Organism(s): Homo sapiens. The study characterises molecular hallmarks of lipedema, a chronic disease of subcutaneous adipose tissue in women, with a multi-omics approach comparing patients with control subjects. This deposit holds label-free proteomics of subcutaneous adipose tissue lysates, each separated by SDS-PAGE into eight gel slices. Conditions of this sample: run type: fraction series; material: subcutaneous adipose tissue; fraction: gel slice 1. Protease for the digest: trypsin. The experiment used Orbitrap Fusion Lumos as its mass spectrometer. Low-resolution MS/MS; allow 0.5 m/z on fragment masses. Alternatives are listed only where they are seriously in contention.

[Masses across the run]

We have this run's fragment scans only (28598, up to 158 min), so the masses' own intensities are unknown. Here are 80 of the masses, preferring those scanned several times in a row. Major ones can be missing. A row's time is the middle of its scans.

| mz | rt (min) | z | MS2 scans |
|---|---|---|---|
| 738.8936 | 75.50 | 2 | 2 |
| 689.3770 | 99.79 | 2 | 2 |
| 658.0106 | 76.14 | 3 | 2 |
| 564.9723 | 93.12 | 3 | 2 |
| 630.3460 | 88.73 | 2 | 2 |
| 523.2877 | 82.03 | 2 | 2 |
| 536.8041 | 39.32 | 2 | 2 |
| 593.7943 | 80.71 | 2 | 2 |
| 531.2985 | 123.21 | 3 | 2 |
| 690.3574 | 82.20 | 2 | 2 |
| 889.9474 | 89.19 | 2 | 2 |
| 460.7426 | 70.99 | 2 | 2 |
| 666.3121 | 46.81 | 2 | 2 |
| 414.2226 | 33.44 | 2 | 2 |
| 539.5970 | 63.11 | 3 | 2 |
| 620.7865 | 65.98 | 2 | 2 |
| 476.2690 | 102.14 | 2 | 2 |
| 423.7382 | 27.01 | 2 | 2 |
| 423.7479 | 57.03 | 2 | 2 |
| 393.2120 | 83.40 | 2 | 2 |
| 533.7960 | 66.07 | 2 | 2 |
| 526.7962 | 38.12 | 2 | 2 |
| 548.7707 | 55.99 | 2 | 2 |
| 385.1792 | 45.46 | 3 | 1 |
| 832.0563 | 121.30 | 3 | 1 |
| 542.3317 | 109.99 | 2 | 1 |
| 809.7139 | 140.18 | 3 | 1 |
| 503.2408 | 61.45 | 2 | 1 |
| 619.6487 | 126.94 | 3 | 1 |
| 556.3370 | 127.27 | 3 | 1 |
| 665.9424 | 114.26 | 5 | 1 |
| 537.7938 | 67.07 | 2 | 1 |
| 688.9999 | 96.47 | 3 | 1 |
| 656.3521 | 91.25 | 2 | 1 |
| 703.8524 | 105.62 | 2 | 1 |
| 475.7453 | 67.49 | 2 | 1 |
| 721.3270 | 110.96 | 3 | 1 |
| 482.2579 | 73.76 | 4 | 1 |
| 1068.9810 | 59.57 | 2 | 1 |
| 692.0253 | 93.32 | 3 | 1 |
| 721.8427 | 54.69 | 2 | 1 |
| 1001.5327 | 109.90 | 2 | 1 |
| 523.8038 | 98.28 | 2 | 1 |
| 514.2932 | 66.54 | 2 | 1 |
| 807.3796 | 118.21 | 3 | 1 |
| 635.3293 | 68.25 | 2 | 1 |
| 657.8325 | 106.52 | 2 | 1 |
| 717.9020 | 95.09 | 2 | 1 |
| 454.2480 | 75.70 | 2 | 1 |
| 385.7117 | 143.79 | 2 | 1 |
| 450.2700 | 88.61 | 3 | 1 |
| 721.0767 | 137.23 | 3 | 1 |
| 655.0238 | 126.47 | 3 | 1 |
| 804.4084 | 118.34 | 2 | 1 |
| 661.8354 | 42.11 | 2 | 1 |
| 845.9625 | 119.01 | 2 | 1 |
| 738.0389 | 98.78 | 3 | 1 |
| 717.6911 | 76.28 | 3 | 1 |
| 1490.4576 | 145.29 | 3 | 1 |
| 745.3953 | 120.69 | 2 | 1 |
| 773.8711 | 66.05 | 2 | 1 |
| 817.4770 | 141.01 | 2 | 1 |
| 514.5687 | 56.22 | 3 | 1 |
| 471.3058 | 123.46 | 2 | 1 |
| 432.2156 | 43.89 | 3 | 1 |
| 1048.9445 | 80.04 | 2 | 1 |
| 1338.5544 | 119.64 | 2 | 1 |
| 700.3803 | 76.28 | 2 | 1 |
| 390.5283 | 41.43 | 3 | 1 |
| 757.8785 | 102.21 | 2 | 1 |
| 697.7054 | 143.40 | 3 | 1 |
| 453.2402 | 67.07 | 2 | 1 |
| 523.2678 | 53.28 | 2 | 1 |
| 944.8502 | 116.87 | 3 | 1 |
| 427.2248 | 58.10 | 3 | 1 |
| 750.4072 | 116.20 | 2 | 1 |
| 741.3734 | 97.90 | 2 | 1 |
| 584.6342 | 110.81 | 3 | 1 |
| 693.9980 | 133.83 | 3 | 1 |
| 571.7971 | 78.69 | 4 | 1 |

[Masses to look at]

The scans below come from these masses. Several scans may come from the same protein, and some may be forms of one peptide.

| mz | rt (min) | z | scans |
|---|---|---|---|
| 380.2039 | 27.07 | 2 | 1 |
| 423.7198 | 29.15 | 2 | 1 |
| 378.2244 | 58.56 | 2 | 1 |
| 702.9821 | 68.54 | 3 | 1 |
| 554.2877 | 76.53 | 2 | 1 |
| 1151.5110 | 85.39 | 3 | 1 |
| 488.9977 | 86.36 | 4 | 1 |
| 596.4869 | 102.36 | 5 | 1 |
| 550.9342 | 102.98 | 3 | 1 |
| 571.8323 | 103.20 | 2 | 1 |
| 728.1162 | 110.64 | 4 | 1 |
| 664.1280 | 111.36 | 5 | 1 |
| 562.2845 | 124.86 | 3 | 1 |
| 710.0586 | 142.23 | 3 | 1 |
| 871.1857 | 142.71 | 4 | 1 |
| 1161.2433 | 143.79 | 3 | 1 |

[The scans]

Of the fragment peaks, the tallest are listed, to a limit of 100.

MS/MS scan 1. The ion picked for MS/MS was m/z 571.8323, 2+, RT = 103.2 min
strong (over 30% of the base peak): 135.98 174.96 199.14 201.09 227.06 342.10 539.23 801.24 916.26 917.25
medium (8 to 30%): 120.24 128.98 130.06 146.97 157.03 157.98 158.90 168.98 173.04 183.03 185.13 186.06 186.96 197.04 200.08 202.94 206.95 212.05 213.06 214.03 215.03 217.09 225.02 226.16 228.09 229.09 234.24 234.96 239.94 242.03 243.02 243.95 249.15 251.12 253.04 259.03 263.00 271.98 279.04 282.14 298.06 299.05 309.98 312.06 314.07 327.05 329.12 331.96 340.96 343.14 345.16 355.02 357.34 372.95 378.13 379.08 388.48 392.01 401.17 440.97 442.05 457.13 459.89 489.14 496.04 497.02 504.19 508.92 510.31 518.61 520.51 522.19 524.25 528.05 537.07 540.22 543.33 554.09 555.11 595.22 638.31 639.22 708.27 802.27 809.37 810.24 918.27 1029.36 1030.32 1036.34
Peaks accounted for:
Y immonium: 135.98
y1-18: 157.03
y1: 174.96
a2: 199.14
b2: 227.06
y2: 271.98
y3-17: 312.06
a3: 314.07
y3: 329.12
b3: 342.10
y5-17: 522.19
y5: 539.23
y5 iso1: 540.22
y6: 638.31
y7: 801.24
y7 iso1: 802.27
y8: 916.26
y8 iso1: 917.25
Best match: LLDYVPIGPR 0.99
From: Vesicle-fusing ATPase (NSF, P46459)

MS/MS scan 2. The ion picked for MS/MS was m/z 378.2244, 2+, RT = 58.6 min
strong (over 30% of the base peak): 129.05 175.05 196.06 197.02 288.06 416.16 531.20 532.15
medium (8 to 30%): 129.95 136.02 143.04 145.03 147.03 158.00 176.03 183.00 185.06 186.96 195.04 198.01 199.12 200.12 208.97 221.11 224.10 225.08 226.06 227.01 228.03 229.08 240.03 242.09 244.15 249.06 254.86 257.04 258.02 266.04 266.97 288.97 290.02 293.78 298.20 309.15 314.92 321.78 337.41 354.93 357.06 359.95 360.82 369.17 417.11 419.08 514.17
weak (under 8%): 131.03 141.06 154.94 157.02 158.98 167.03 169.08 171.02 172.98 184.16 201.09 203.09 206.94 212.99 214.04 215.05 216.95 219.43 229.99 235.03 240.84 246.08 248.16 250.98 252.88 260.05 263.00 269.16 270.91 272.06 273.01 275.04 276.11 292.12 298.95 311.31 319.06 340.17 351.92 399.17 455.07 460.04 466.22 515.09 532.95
Peaks accounted for:
b2: 129.05
y1: 175.05
b3: 226.06
y2: 288.06
precursor-18(2+): 369.17
Best match: GAPELLR 0.40; else PAADILR 0.15; else something unlisted 0.45
The fragments do not clearly separate these candidates.
From: NEDD4 family-interacting protein 2 (NDFIP2, Q9NV92) (or a close relative), if the peptide is right

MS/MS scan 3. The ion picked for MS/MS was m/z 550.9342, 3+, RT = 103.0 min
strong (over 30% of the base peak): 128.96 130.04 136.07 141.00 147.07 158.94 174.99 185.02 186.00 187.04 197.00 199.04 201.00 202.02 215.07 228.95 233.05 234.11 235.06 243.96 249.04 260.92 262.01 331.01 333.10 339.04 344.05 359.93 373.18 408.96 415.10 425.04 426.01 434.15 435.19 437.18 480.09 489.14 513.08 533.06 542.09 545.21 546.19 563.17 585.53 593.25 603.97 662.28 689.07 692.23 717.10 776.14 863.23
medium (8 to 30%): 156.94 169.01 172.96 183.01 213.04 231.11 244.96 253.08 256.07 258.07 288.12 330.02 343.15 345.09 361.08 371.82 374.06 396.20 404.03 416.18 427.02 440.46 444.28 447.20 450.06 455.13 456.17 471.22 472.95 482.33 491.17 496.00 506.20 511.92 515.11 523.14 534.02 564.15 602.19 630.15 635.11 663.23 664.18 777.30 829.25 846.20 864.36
Peaks accounted for:
y1: 147.07
a2: 233.05
y2: 234.11
b2: 260.92
y3: 333.10
y4: 434.15
b4: 489.14
y5: 563.17
y5 iso1: 564.15
b5: 603.97
y6: 662.28
y6 iso1: 663.23
b6: 717.10
y8: 863.23
y8 iso1: 864.36
Best match: MEIDDLASNVETVSK 0.99
From: Myosin-2 (MYH2, Q9UKX2)

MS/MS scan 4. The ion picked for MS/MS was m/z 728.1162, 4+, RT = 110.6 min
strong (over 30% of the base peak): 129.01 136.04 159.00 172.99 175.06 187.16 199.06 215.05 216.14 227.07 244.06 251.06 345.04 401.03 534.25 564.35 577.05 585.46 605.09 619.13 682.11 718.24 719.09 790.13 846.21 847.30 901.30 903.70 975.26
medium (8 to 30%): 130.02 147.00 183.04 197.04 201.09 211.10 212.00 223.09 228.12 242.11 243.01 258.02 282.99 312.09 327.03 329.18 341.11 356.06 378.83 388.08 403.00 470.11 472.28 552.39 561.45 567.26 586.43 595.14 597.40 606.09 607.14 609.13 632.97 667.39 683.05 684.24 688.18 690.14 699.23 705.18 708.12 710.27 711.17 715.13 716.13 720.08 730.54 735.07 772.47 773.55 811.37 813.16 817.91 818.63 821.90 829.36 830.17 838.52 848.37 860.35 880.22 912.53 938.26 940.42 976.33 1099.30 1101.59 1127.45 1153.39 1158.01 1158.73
Peaks accounted for:
y1: 175.06
b3-18: 327.03
b3: 345.04
y3: 403.00
y4: 534.25
b5: 595.14
y5: 605.09
y5 iso1: 606.09
b6: 708.12
y6: 718.24
y6 iso1: 719.09
b14(2+): 790.13
y7: 846.21
b15(2+): 847.30
b16(2+): 903.70
b8: 938.26
y8: 975.26
y8 iso1: 976.33
y19(2+): 1101.59
y20(2+): 1158.01
Best match: DTQLHLDDAIRGQDDLKEQLAMVER 0.99
From: Myosin-4 (MYH4, Q9Y623)

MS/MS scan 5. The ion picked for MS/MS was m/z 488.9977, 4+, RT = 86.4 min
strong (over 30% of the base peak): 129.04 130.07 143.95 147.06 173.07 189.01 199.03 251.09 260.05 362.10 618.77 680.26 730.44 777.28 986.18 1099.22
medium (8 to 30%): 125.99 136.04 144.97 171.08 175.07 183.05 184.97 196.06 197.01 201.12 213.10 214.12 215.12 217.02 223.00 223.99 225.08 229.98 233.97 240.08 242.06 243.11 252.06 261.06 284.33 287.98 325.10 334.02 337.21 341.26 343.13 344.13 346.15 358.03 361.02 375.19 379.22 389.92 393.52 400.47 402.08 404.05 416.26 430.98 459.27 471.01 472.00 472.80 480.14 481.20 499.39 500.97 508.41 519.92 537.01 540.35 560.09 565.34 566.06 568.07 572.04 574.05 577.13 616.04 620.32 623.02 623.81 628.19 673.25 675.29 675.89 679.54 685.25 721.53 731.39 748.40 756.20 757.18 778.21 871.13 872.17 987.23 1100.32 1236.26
Peaks accounted for:
y1-18: 129.04
y1: 147.06
b3(2+): 173.07
a2: 189.01
b2-18: 199.03
b2: 217.02
y2: 260.05
y3: 375.19
y9(2+): 508.41
y10(2+): 566.06
y6: 675.29
y12(2+): 680.26
y13(2+): 748.40
Best match: DTQLHLDDAIRGQDDLK 0.99
From: Myosin-4 (MYH4, Q9Y623)

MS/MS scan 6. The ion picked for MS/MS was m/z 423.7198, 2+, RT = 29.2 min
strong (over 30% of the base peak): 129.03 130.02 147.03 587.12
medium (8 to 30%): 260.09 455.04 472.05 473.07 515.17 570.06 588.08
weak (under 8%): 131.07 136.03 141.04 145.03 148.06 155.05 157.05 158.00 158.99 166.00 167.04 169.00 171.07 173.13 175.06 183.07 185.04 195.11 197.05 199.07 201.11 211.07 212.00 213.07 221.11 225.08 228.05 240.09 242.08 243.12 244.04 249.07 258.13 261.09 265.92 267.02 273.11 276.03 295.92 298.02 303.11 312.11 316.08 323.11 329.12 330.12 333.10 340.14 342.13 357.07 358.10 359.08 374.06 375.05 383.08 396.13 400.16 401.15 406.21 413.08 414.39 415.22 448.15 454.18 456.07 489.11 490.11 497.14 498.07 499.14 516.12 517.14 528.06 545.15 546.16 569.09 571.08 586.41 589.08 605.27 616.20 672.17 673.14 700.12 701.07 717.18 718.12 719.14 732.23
Peaks accounted for:
a1: 129.03
y1: 147.03
b2-17: 211.07
b2: 228.05
y2-18: 242.08
y2: 260.09
a3: 329.12
b3-17: 340.14
y3: 375.05
b4-17: 455.04
b4-17 iso1: 456.07
b4: 472.05
b5-18: 569.09
b5-17: 570.06
b5-17 iso1: 571.08
b5: 587.12
b5 iso1: 588.08
b6: 700.12
b6 iso1: 701.07
Best match: RAEDDLK 0.99
From: Troponin T, fast skeletal muscle (TNNT3, P45378)

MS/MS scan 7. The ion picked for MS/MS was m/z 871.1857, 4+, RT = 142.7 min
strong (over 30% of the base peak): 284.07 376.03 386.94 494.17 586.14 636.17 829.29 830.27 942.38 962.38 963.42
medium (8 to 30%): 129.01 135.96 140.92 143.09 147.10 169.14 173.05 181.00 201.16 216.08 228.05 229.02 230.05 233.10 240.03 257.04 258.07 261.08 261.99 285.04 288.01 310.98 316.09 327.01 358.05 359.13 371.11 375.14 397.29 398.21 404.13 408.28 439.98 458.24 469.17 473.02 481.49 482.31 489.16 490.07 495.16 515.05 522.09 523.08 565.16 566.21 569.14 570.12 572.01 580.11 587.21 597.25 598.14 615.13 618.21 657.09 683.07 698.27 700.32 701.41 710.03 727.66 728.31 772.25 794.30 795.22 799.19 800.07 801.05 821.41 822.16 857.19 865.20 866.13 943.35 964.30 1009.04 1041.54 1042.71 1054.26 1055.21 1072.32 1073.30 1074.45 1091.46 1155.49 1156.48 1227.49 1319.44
Peaks accounted for:
y1-18: 129.01
y1: 147.10
b3: 230.05
y2: 284.07
b4: 358.05
y4: 494.17
y4 iso1: 495.16
y5: 565.16
b6: 615.13
y6-18: 618.21
y6: 636.17
b7: 728.31
y8: 794.30
y8 iso1: 795.22
a8: 829.29
b8: 857.19
y9: 865.20
y10: 962.38
y10 iso1: 963.42
b10: 1072.32
y11: 1091.46
y13: 1319.44
Best match: AASQQEIEQSIETLNM(ox)LM(ox)LDLEPASAAAPLHK 0.99
From: Tensin-1 (TNS1, Q9HBL0)

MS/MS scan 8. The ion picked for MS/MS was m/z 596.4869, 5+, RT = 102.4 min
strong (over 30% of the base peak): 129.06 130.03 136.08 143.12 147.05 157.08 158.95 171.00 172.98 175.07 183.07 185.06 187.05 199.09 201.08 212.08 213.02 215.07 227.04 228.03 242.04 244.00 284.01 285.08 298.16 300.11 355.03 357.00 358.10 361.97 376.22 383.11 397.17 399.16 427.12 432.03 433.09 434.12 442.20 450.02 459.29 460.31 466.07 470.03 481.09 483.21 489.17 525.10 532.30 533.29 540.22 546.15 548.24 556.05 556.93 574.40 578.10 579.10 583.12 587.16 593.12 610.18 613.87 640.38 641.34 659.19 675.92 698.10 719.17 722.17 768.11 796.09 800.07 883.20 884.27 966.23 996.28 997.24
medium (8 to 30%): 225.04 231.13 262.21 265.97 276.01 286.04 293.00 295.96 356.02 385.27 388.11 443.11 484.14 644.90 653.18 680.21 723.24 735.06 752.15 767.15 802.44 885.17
Peaks accounted for:
y1: 175.07
b2: 185.06
b3-17: 295.96
y3: 399.16
b4: 427.12
y4: 546.15
y5: 659.19
y6: 796.09
y7: 883.20
y7 iso1: 884.27
y8: 996.28
Best match: IAQNDHDLGDM(ox)STVADPSVISHLFSHR 0.99
From: Acetyl-coenzyme A synthetase, cytoplasmic (ACSS2, Q9NR19)

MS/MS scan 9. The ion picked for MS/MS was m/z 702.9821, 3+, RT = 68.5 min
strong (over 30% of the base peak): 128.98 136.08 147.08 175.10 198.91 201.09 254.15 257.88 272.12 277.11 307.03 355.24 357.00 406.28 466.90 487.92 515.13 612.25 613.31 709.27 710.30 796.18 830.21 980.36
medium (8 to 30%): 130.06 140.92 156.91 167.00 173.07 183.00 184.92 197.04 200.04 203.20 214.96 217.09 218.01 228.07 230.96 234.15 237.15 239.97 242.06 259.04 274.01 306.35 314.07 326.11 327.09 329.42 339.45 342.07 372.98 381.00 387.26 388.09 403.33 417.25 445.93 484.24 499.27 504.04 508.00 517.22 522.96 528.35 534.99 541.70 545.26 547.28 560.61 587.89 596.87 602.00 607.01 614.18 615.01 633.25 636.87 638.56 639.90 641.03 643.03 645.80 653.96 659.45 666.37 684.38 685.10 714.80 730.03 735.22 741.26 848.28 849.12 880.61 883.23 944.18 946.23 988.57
Peaks accounted for:
y1: 175.10
b2-18: 183.00
b2: 201.09
y2: 274.01
y3-17: 314.07
y7(2+): 355.24
y5: 515.13
y6: 612.25
y7: 709.27
y7 iso1: 710.30
y8: 796.18
y10: 980.36
Best match: EAFEEM(ox)EGTSPSSPPPSGVR 0.99
From: Tensin-1 (TNS1, Q9HBL0)

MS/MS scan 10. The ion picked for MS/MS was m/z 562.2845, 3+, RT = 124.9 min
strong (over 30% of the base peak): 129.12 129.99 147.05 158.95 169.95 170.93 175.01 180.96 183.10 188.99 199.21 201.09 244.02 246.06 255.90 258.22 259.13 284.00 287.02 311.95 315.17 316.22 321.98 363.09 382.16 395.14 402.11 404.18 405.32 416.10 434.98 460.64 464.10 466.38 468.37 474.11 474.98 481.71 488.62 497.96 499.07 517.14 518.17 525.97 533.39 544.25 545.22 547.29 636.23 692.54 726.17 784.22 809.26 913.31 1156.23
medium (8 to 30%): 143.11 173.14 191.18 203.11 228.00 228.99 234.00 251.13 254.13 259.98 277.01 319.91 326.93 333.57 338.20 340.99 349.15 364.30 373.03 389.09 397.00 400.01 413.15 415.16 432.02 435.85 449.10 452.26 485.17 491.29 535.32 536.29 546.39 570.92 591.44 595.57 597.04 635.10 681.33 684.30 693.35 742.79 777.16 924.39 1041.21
Peaks accounted for:
y1: 175.01
b2: 188.99
y2: 321.98
b4-18: 340.99
b5: 416.10
y10(2+): 635.10
y12(2+): 692.54
y14(2+): 777.16
y6: 784.22
y7: 913.31
Best match: MGIGGLDKEFSDIFR 0.95
From: Vesicle-fusing ATPase (NSF, P46459)

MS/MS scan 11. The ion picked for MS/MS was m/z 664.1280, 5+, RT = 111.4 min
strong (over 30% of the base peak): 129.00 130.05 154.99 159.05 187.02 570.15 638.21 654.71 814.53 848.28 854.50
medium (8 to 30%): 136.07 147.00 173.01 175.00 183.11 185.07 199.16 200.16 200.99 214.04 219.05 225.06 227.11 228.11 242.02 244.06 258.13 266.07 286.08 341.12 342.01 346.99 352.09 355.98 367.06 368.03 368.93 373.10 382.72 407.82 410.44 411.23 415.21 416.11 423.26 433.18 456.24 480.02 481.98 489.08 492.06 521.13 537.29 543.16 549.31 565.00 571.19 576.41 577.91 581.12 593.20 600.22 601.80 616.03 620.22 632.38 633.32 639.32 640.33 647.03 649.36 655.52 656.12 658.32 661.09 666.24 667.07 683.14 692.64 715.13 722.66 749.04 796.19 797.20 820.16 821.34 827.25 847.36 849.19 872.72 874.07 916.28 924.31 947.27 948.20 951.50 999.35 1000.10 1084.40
Peaks accounted for:
y1-18: 129.00
Y immonium: 136.07
y1: 147.00
W immonium: 159.05
a2: 187.02
b3: 352.09
y4: 433.18
b4: 480.02
y5: 570.15
y5 iso1: 571.19
b5: 581.12
b6: 638.21
b6 iso1: 639.32
y6: 683.14
y7: 796.19
y14(2+): 814.53
b8: 848.28
b8 iso1: 849.19
b17(2+): 874.07
y8: 924.31
b9: 947.27
y18(2+): 999.35
Best match: VDHQTGPIVWGEPGTN(deam)GQHAFYQLIHQGTK 0.95
From: Glucose-6-phosphate isomerase (GPI, P06744)

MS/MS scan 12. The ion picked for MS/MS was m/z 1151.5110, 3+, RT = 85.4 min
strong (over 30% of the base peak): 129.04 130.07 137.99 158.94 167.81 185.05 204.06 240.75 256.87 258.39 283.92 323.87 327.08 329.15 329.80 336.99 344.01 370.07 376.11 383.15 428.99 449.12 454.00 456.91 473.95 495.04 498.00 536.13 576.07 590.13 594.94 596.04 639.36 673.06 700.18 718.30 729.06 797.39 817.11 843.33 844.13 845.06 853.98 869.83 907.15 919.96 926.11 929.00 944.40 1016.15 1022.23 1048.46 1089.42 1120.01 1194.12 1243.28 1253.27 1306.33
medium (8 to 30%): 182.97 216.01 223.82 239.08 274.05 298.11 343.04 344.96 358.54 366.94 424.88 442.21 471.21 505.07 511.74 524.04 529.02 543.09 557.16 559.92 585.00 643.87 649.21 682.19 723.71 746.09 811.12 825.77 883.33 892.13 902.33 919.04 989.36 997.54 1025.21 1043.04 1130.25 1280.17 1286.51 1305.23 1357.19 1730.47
Peaks accounted for:
y1-18: 129.04
W immonium: 158.94
b3-18: 298.11
y3: 376.11
y4-18: 471.21
y9(2+): 511.74
b14(2+): 643.87
y17(2+): 919.96
b24(2+): 1130.25
b14: 1286.51
Best match: EEGVSQQGQGAGSAPSGSGSSWVQGDDPSM(ox)SLTQK 0.90
From: 182 kDa tankyrase-1-binding protein (TNKS1BP1, Q9C0C2)

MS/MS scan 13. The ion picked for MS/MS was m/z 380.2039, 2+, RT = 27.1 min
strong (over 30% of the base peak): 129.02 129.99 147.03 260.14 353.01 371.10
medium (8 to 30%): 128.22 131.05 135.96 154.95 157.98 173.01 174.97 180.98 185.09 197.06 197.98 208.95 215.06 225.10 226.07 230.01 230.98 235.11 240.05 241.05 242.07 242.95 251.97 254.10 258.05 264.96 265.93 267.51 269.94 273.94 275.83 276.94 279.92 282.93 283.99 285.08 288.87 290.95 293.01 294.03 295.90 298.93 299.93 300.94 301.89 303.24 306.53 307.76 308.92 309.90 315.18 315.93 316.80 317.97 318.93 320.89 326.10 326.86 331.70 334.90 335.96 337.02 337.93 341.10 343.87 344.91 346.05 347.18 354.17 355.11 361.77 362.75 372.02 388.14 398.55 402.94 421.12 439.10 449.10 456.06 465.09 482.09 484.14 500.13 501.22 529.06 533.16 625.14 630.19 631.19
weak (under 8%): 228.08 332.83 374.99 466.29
Peaks accounted for:
y1-18: 129.02
y1: 147.03
a2: 157.98
b3-17: 240.05
y2: 260.14
b4-18: 353.01
b5-18: 482.09
b5: 500.13
y6: 631.19
Best match: QGANEIK 0.45; else QGEANLK 0.20; else something unlisted 0.35
The fragments do not clearly separate these candidates.
From: Homeobox-containing protein 1 (HMBOX1, Q6NT76), if the peptide is right

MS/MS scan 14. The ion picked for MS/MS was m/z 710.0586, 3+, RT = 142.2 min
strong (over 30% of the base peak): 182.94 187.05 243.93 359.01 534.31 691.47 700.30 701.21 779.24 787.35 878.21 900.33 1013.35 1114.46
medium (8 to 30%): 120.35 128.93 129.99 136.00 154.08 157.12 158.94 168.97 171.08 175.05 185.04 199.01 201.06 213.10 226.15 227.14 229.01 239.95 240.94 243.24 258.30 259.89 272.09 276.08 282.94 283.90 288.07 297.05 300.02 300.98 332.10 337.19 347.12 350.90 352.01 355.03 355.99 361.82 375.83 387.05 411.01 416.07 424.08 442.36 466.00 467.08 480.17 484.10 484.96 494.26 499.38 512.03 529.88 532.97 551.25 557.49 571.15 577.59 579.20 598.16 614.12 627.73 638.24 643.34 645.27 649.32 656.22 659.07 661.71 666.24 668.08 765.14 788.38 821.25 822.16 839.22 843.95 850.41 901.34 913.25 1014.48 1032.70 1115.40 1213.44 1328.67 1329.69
Peaks accounted for:
a2: 128.93
y1: 175.05
y2: 288.07
y3: 359.01
b7-18 or y11-18(2+): 598.16
y5: 643.34
y13-18(2+): 691.47
y6 or y13(2+): 700.30
y7: 787.35
y7 iso1: 788.38
y8: 900.33
y8 iso1: 901.34
y9: 1013.35
y10: 1114.46
y11: 1213.44
y12: 1328.67
y12 iso1: 1329.69
Best match: VGLSGMAIADVTLLSGFHALR 0.90
From: Complement C4-B (C4B, P0C0L5) (or a close relative)

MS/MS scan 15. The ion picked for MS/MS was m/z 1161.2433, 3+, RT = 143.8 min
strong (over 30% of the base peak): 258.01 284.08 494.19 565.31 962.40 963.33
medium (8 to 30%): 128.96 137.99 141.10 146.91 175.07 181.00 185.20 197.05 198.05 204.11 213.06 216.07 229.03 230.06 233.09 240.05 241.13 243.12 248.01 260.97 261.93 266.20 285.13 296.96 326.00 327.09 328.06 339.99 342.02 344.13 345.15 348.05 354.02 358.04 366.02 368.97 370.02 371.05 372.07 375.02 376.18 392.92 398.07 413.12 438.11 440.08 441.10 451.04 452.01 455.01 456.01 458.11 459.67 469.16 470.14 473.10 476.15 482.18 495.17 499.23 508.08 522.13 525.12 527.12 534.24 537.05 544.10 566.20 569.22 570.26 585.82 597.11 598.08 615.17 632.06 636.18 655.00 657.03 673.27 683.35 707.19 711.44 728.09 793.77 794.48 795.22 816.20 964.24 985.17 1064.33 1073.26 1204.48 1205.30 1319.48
Same neutral mass as scan 7, at another charge. Shared peaks include that scan's y1, y2, y4, y5, y6, y8, y10 and y13.
Peaks accounted for:
y1: 146.91
b3: 230.06
y2: 284.08
b4: 358.04
a5: 458.11
b5-17: 469.16
y4: 494.19
y4 iso1: 495.17
y5: 565.31
b6: 615.17
y6: 636.18
y8: 794.48
y10: 962.40
y10 iso1: 963.33
y12: 1204.48
y12 iso1: 1205.30
y13: 1319.48
Best match: AASQQEIEQSIETLNM(ox)LM(ox)LDLEPASAAAPLHK 0.99
From: Tensin-1 (TNS1, Q9HBL0)

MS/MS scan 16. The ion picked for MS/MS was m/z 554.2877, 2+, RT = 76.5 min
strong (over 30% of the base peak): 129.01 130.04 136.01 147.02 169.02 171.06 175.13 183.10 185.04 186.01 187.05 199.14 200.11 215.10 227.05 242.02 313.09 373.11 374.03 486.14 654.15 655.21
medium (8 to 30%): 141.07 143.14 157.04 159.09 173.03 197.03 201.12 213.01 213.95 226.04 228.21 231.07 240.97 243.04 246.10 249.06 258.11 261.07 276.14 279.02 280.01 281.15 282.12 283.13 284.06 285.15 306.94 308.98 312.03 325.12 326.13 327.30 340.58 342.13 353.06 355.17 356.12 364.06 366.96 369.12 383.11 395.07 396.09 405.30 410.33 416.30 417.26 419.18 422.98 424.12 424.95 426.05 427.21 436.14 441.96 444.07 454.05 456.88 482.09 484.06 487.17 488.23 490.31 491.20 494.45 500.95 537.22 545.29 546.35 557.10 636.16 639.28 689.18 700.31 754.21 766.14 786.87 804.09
Peaks accounted for:
y1-18: 129.01
a2: 141.07
y1: 147.02
b2: 169.02
y2-18: 258.11
y2: 276.14
b4: 353.06
y3-17: 356.12
y3: 373.11
y3 iso1: 374.03
b5-18: 436.14
b5: 454.05
y4: 486.14
precursor-18(2+): 545.29
y6: 654.15
Best match: (pyro)-QGSPTPALPEK 0.99
From: Tensin-1 (TNS1, Q9HBL0)

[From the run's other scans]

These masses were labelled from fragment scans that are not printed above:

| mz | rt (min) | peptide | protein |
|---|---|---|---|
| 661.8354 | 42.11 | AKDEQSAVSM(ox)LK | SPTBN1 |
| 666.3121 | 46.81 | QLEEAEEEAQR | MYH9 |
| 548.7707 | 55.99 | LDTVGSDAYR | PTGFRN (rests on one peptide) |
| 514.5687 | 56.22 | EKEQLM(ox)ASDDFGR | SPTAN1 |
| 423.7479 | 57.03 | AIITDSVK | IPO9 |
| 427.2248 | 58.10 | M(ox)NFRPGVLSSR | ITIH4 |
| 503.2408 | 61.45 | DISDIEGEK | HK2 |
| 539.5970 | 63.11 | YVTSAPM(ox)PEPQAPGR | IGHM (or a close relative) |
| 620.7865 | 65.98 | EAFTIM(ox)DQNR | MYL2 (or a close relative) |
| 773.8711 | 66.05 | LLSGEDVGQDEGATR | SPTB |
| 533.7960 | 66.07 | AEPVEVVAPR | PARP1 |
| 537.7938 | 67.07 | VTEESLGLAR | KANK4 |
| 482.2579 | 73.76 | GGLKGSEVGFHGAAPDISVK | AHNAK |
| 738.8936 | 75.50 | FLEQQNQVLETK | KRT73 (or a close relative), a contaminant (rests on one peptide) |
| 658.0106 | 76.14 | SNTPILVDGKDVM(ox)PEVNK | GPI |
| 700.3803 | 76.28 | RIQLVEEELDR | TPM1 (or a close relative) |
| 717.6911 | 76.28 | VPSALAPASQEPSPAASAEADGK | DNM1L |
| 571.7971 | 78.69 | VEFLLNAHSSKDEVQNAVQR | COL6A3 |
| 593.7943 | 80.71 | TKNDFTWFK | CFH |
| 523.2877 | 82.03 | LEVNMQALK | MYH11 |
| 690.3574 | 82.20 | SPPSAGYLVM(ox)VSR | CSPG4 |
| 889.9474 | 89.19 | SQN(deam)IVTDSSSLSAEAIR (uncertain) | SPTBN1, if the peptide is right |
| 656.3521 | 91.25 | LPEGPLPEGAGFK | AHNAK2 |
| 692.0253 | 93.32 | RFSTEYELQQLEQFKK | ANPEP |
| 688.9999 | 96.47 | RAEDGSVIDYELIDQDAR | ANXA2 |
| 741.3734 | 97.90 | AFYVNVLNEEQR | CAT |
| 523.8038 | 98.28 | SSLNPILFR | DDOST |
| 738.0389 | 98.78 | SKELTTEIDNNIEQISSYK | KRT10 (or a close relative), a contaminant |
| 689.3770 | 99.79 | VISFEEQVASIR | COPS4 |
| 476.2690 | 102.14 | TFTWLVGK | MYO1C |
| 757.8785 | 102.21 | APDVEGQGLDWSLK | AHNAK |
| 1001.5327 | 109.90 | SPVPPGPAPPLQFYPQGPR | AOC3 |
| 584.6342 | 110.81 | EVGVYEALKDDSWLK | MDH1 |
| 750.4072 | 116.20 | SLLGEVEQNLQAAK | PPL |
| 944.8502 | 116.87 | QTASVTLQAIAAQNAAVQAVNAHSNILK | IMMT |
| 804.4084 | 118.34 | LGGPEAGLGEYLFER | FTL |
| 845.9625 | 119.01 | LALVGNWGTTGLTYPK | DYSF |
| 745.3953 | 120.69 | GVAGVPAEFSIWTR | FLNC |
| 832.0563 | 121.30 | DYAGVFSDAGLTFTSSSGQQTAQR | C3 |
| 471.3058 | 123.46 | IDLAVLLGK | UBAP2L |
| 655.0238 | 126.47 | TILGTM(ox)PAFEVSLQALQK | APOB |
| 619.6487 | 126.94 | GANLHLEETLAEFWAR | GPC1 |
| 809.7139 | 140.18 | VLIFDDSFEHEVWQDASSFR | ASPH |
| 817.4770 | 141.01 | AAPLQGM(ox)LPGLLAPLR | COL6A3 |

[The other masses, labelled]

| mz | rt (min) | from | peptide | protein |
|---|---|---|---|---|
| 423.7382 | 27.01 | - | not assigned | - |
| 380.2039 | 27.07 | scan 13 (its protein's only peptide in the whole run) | QGANEIK (only a guess) | HMBOX1, if the peptide is right (rests on one peptide) |
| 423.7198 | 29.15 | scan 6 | RAEDDLK | TNNT3 |
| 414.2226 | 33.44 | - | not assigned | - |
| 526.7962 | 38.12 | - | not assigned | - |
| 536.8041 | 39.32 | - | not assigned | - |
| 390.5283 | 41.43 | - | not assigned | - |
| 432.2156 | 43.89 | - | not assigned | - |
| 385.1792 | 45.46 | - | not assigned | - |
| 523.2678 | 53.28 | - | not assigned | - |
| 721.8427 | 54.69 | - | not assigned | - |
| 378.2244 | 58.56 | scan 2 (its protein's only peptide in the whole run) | GAPELLR (only a guess) | NDFIP2 (or a close relative), if the peptide is right (rests on one peptide) |
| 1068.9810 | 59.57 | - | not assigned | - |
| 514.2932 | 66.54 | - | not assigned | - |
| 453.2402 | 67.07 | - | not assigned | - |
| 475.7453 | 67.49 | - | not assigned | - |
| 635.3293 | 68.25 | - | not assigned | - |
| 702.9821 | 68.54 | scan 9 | EAFEEM(ox)EGTSPSSPPPSGVR | TNS1 |
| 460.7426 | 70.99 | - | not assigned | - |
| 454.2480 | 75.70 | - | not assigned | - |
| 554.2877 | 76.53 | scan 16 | (pyro)-QGSPTPALPEK | TNS1 |
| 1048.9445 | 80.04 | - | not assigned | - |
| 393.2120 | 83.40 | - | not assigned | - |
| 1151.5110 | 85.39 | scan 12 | EEGVSQQGQGAGSAPSGSGSSWVQGDDPSM(ox)SLTQK | TNKS1BP1 |
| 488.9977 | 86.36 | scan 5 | DTQLHLDDAIRGQDDLK | MYH4 |
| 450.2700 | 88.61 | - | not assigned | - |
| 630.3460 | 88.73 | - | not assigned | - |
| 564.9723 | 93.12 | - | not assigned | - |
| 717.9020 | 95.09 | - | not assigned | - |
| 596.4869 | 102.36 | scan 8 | IAQNDHDLGDM(ox)STVADPSVISHLFSHR | ACSS2 |
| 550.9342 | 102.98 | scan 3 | MEIDDLASNVETVSK | MYH2 |
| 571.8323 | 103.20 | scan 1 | LLDYVPIGPR | NSF |
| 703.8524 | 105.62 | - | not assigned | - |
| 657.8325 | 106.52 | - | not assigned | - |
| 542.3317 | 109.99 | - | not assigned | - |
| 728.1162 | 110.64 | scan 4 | DTQLHLDDAIRGQDDLKEQLAMVER | MYH4 |
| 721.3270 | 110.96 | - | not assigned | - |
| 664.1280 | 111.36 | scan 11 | VDHQTGPIVWGEPGTN(deam)GQHAFYQLIHQGTK | GPI |
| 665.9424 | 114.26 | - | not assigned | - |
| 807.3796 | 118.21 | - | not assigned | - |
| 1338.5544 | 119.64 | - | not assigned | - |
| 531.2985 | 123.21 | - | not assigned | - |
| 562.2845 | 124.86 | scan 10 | MGIGGLDKEFSDIFR | NSF |
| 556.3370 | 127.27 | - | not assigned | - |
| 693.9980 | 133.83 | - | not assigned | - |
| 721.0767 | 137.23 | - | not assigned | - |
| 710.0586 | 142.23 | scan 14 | VGLSGMAIADVTLLSGFHALR | C4B (or a close relative) |
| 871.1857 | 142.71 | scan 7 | AASQQEIEQSIETLNM(ox)LM(ox)LDLEPASAAAPLHK | TNS1 |
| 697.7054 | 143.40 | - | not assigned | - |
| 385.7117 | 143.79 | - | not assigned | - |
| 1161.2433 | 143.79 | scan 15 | AASQQEIEQSIETLNM(ox)LM(ox)LDLEPASAAAPLHK | TNS1 |
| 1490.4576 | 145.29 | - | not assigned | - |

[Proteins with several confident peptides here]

- Scans 1 and 10: 2 peptides of Vesicle-fusing ATPase (NSF, P46459). These scans cover residues 218-232 and 608-617 of its 744 residues.
- Scans 4 and 5: 2 peptides of Myosin-4 (MYH4, Q9Y623). These scans cover residues 1656-1680 of its 1939 residues.
- Scans 7, 9, 15 and 16: 3 peptides of Tensin-1 (TNS1, Q9HBL0). These scans cover residues 824-855, 1076-1095 and 1483-1493 of its 1839 residues.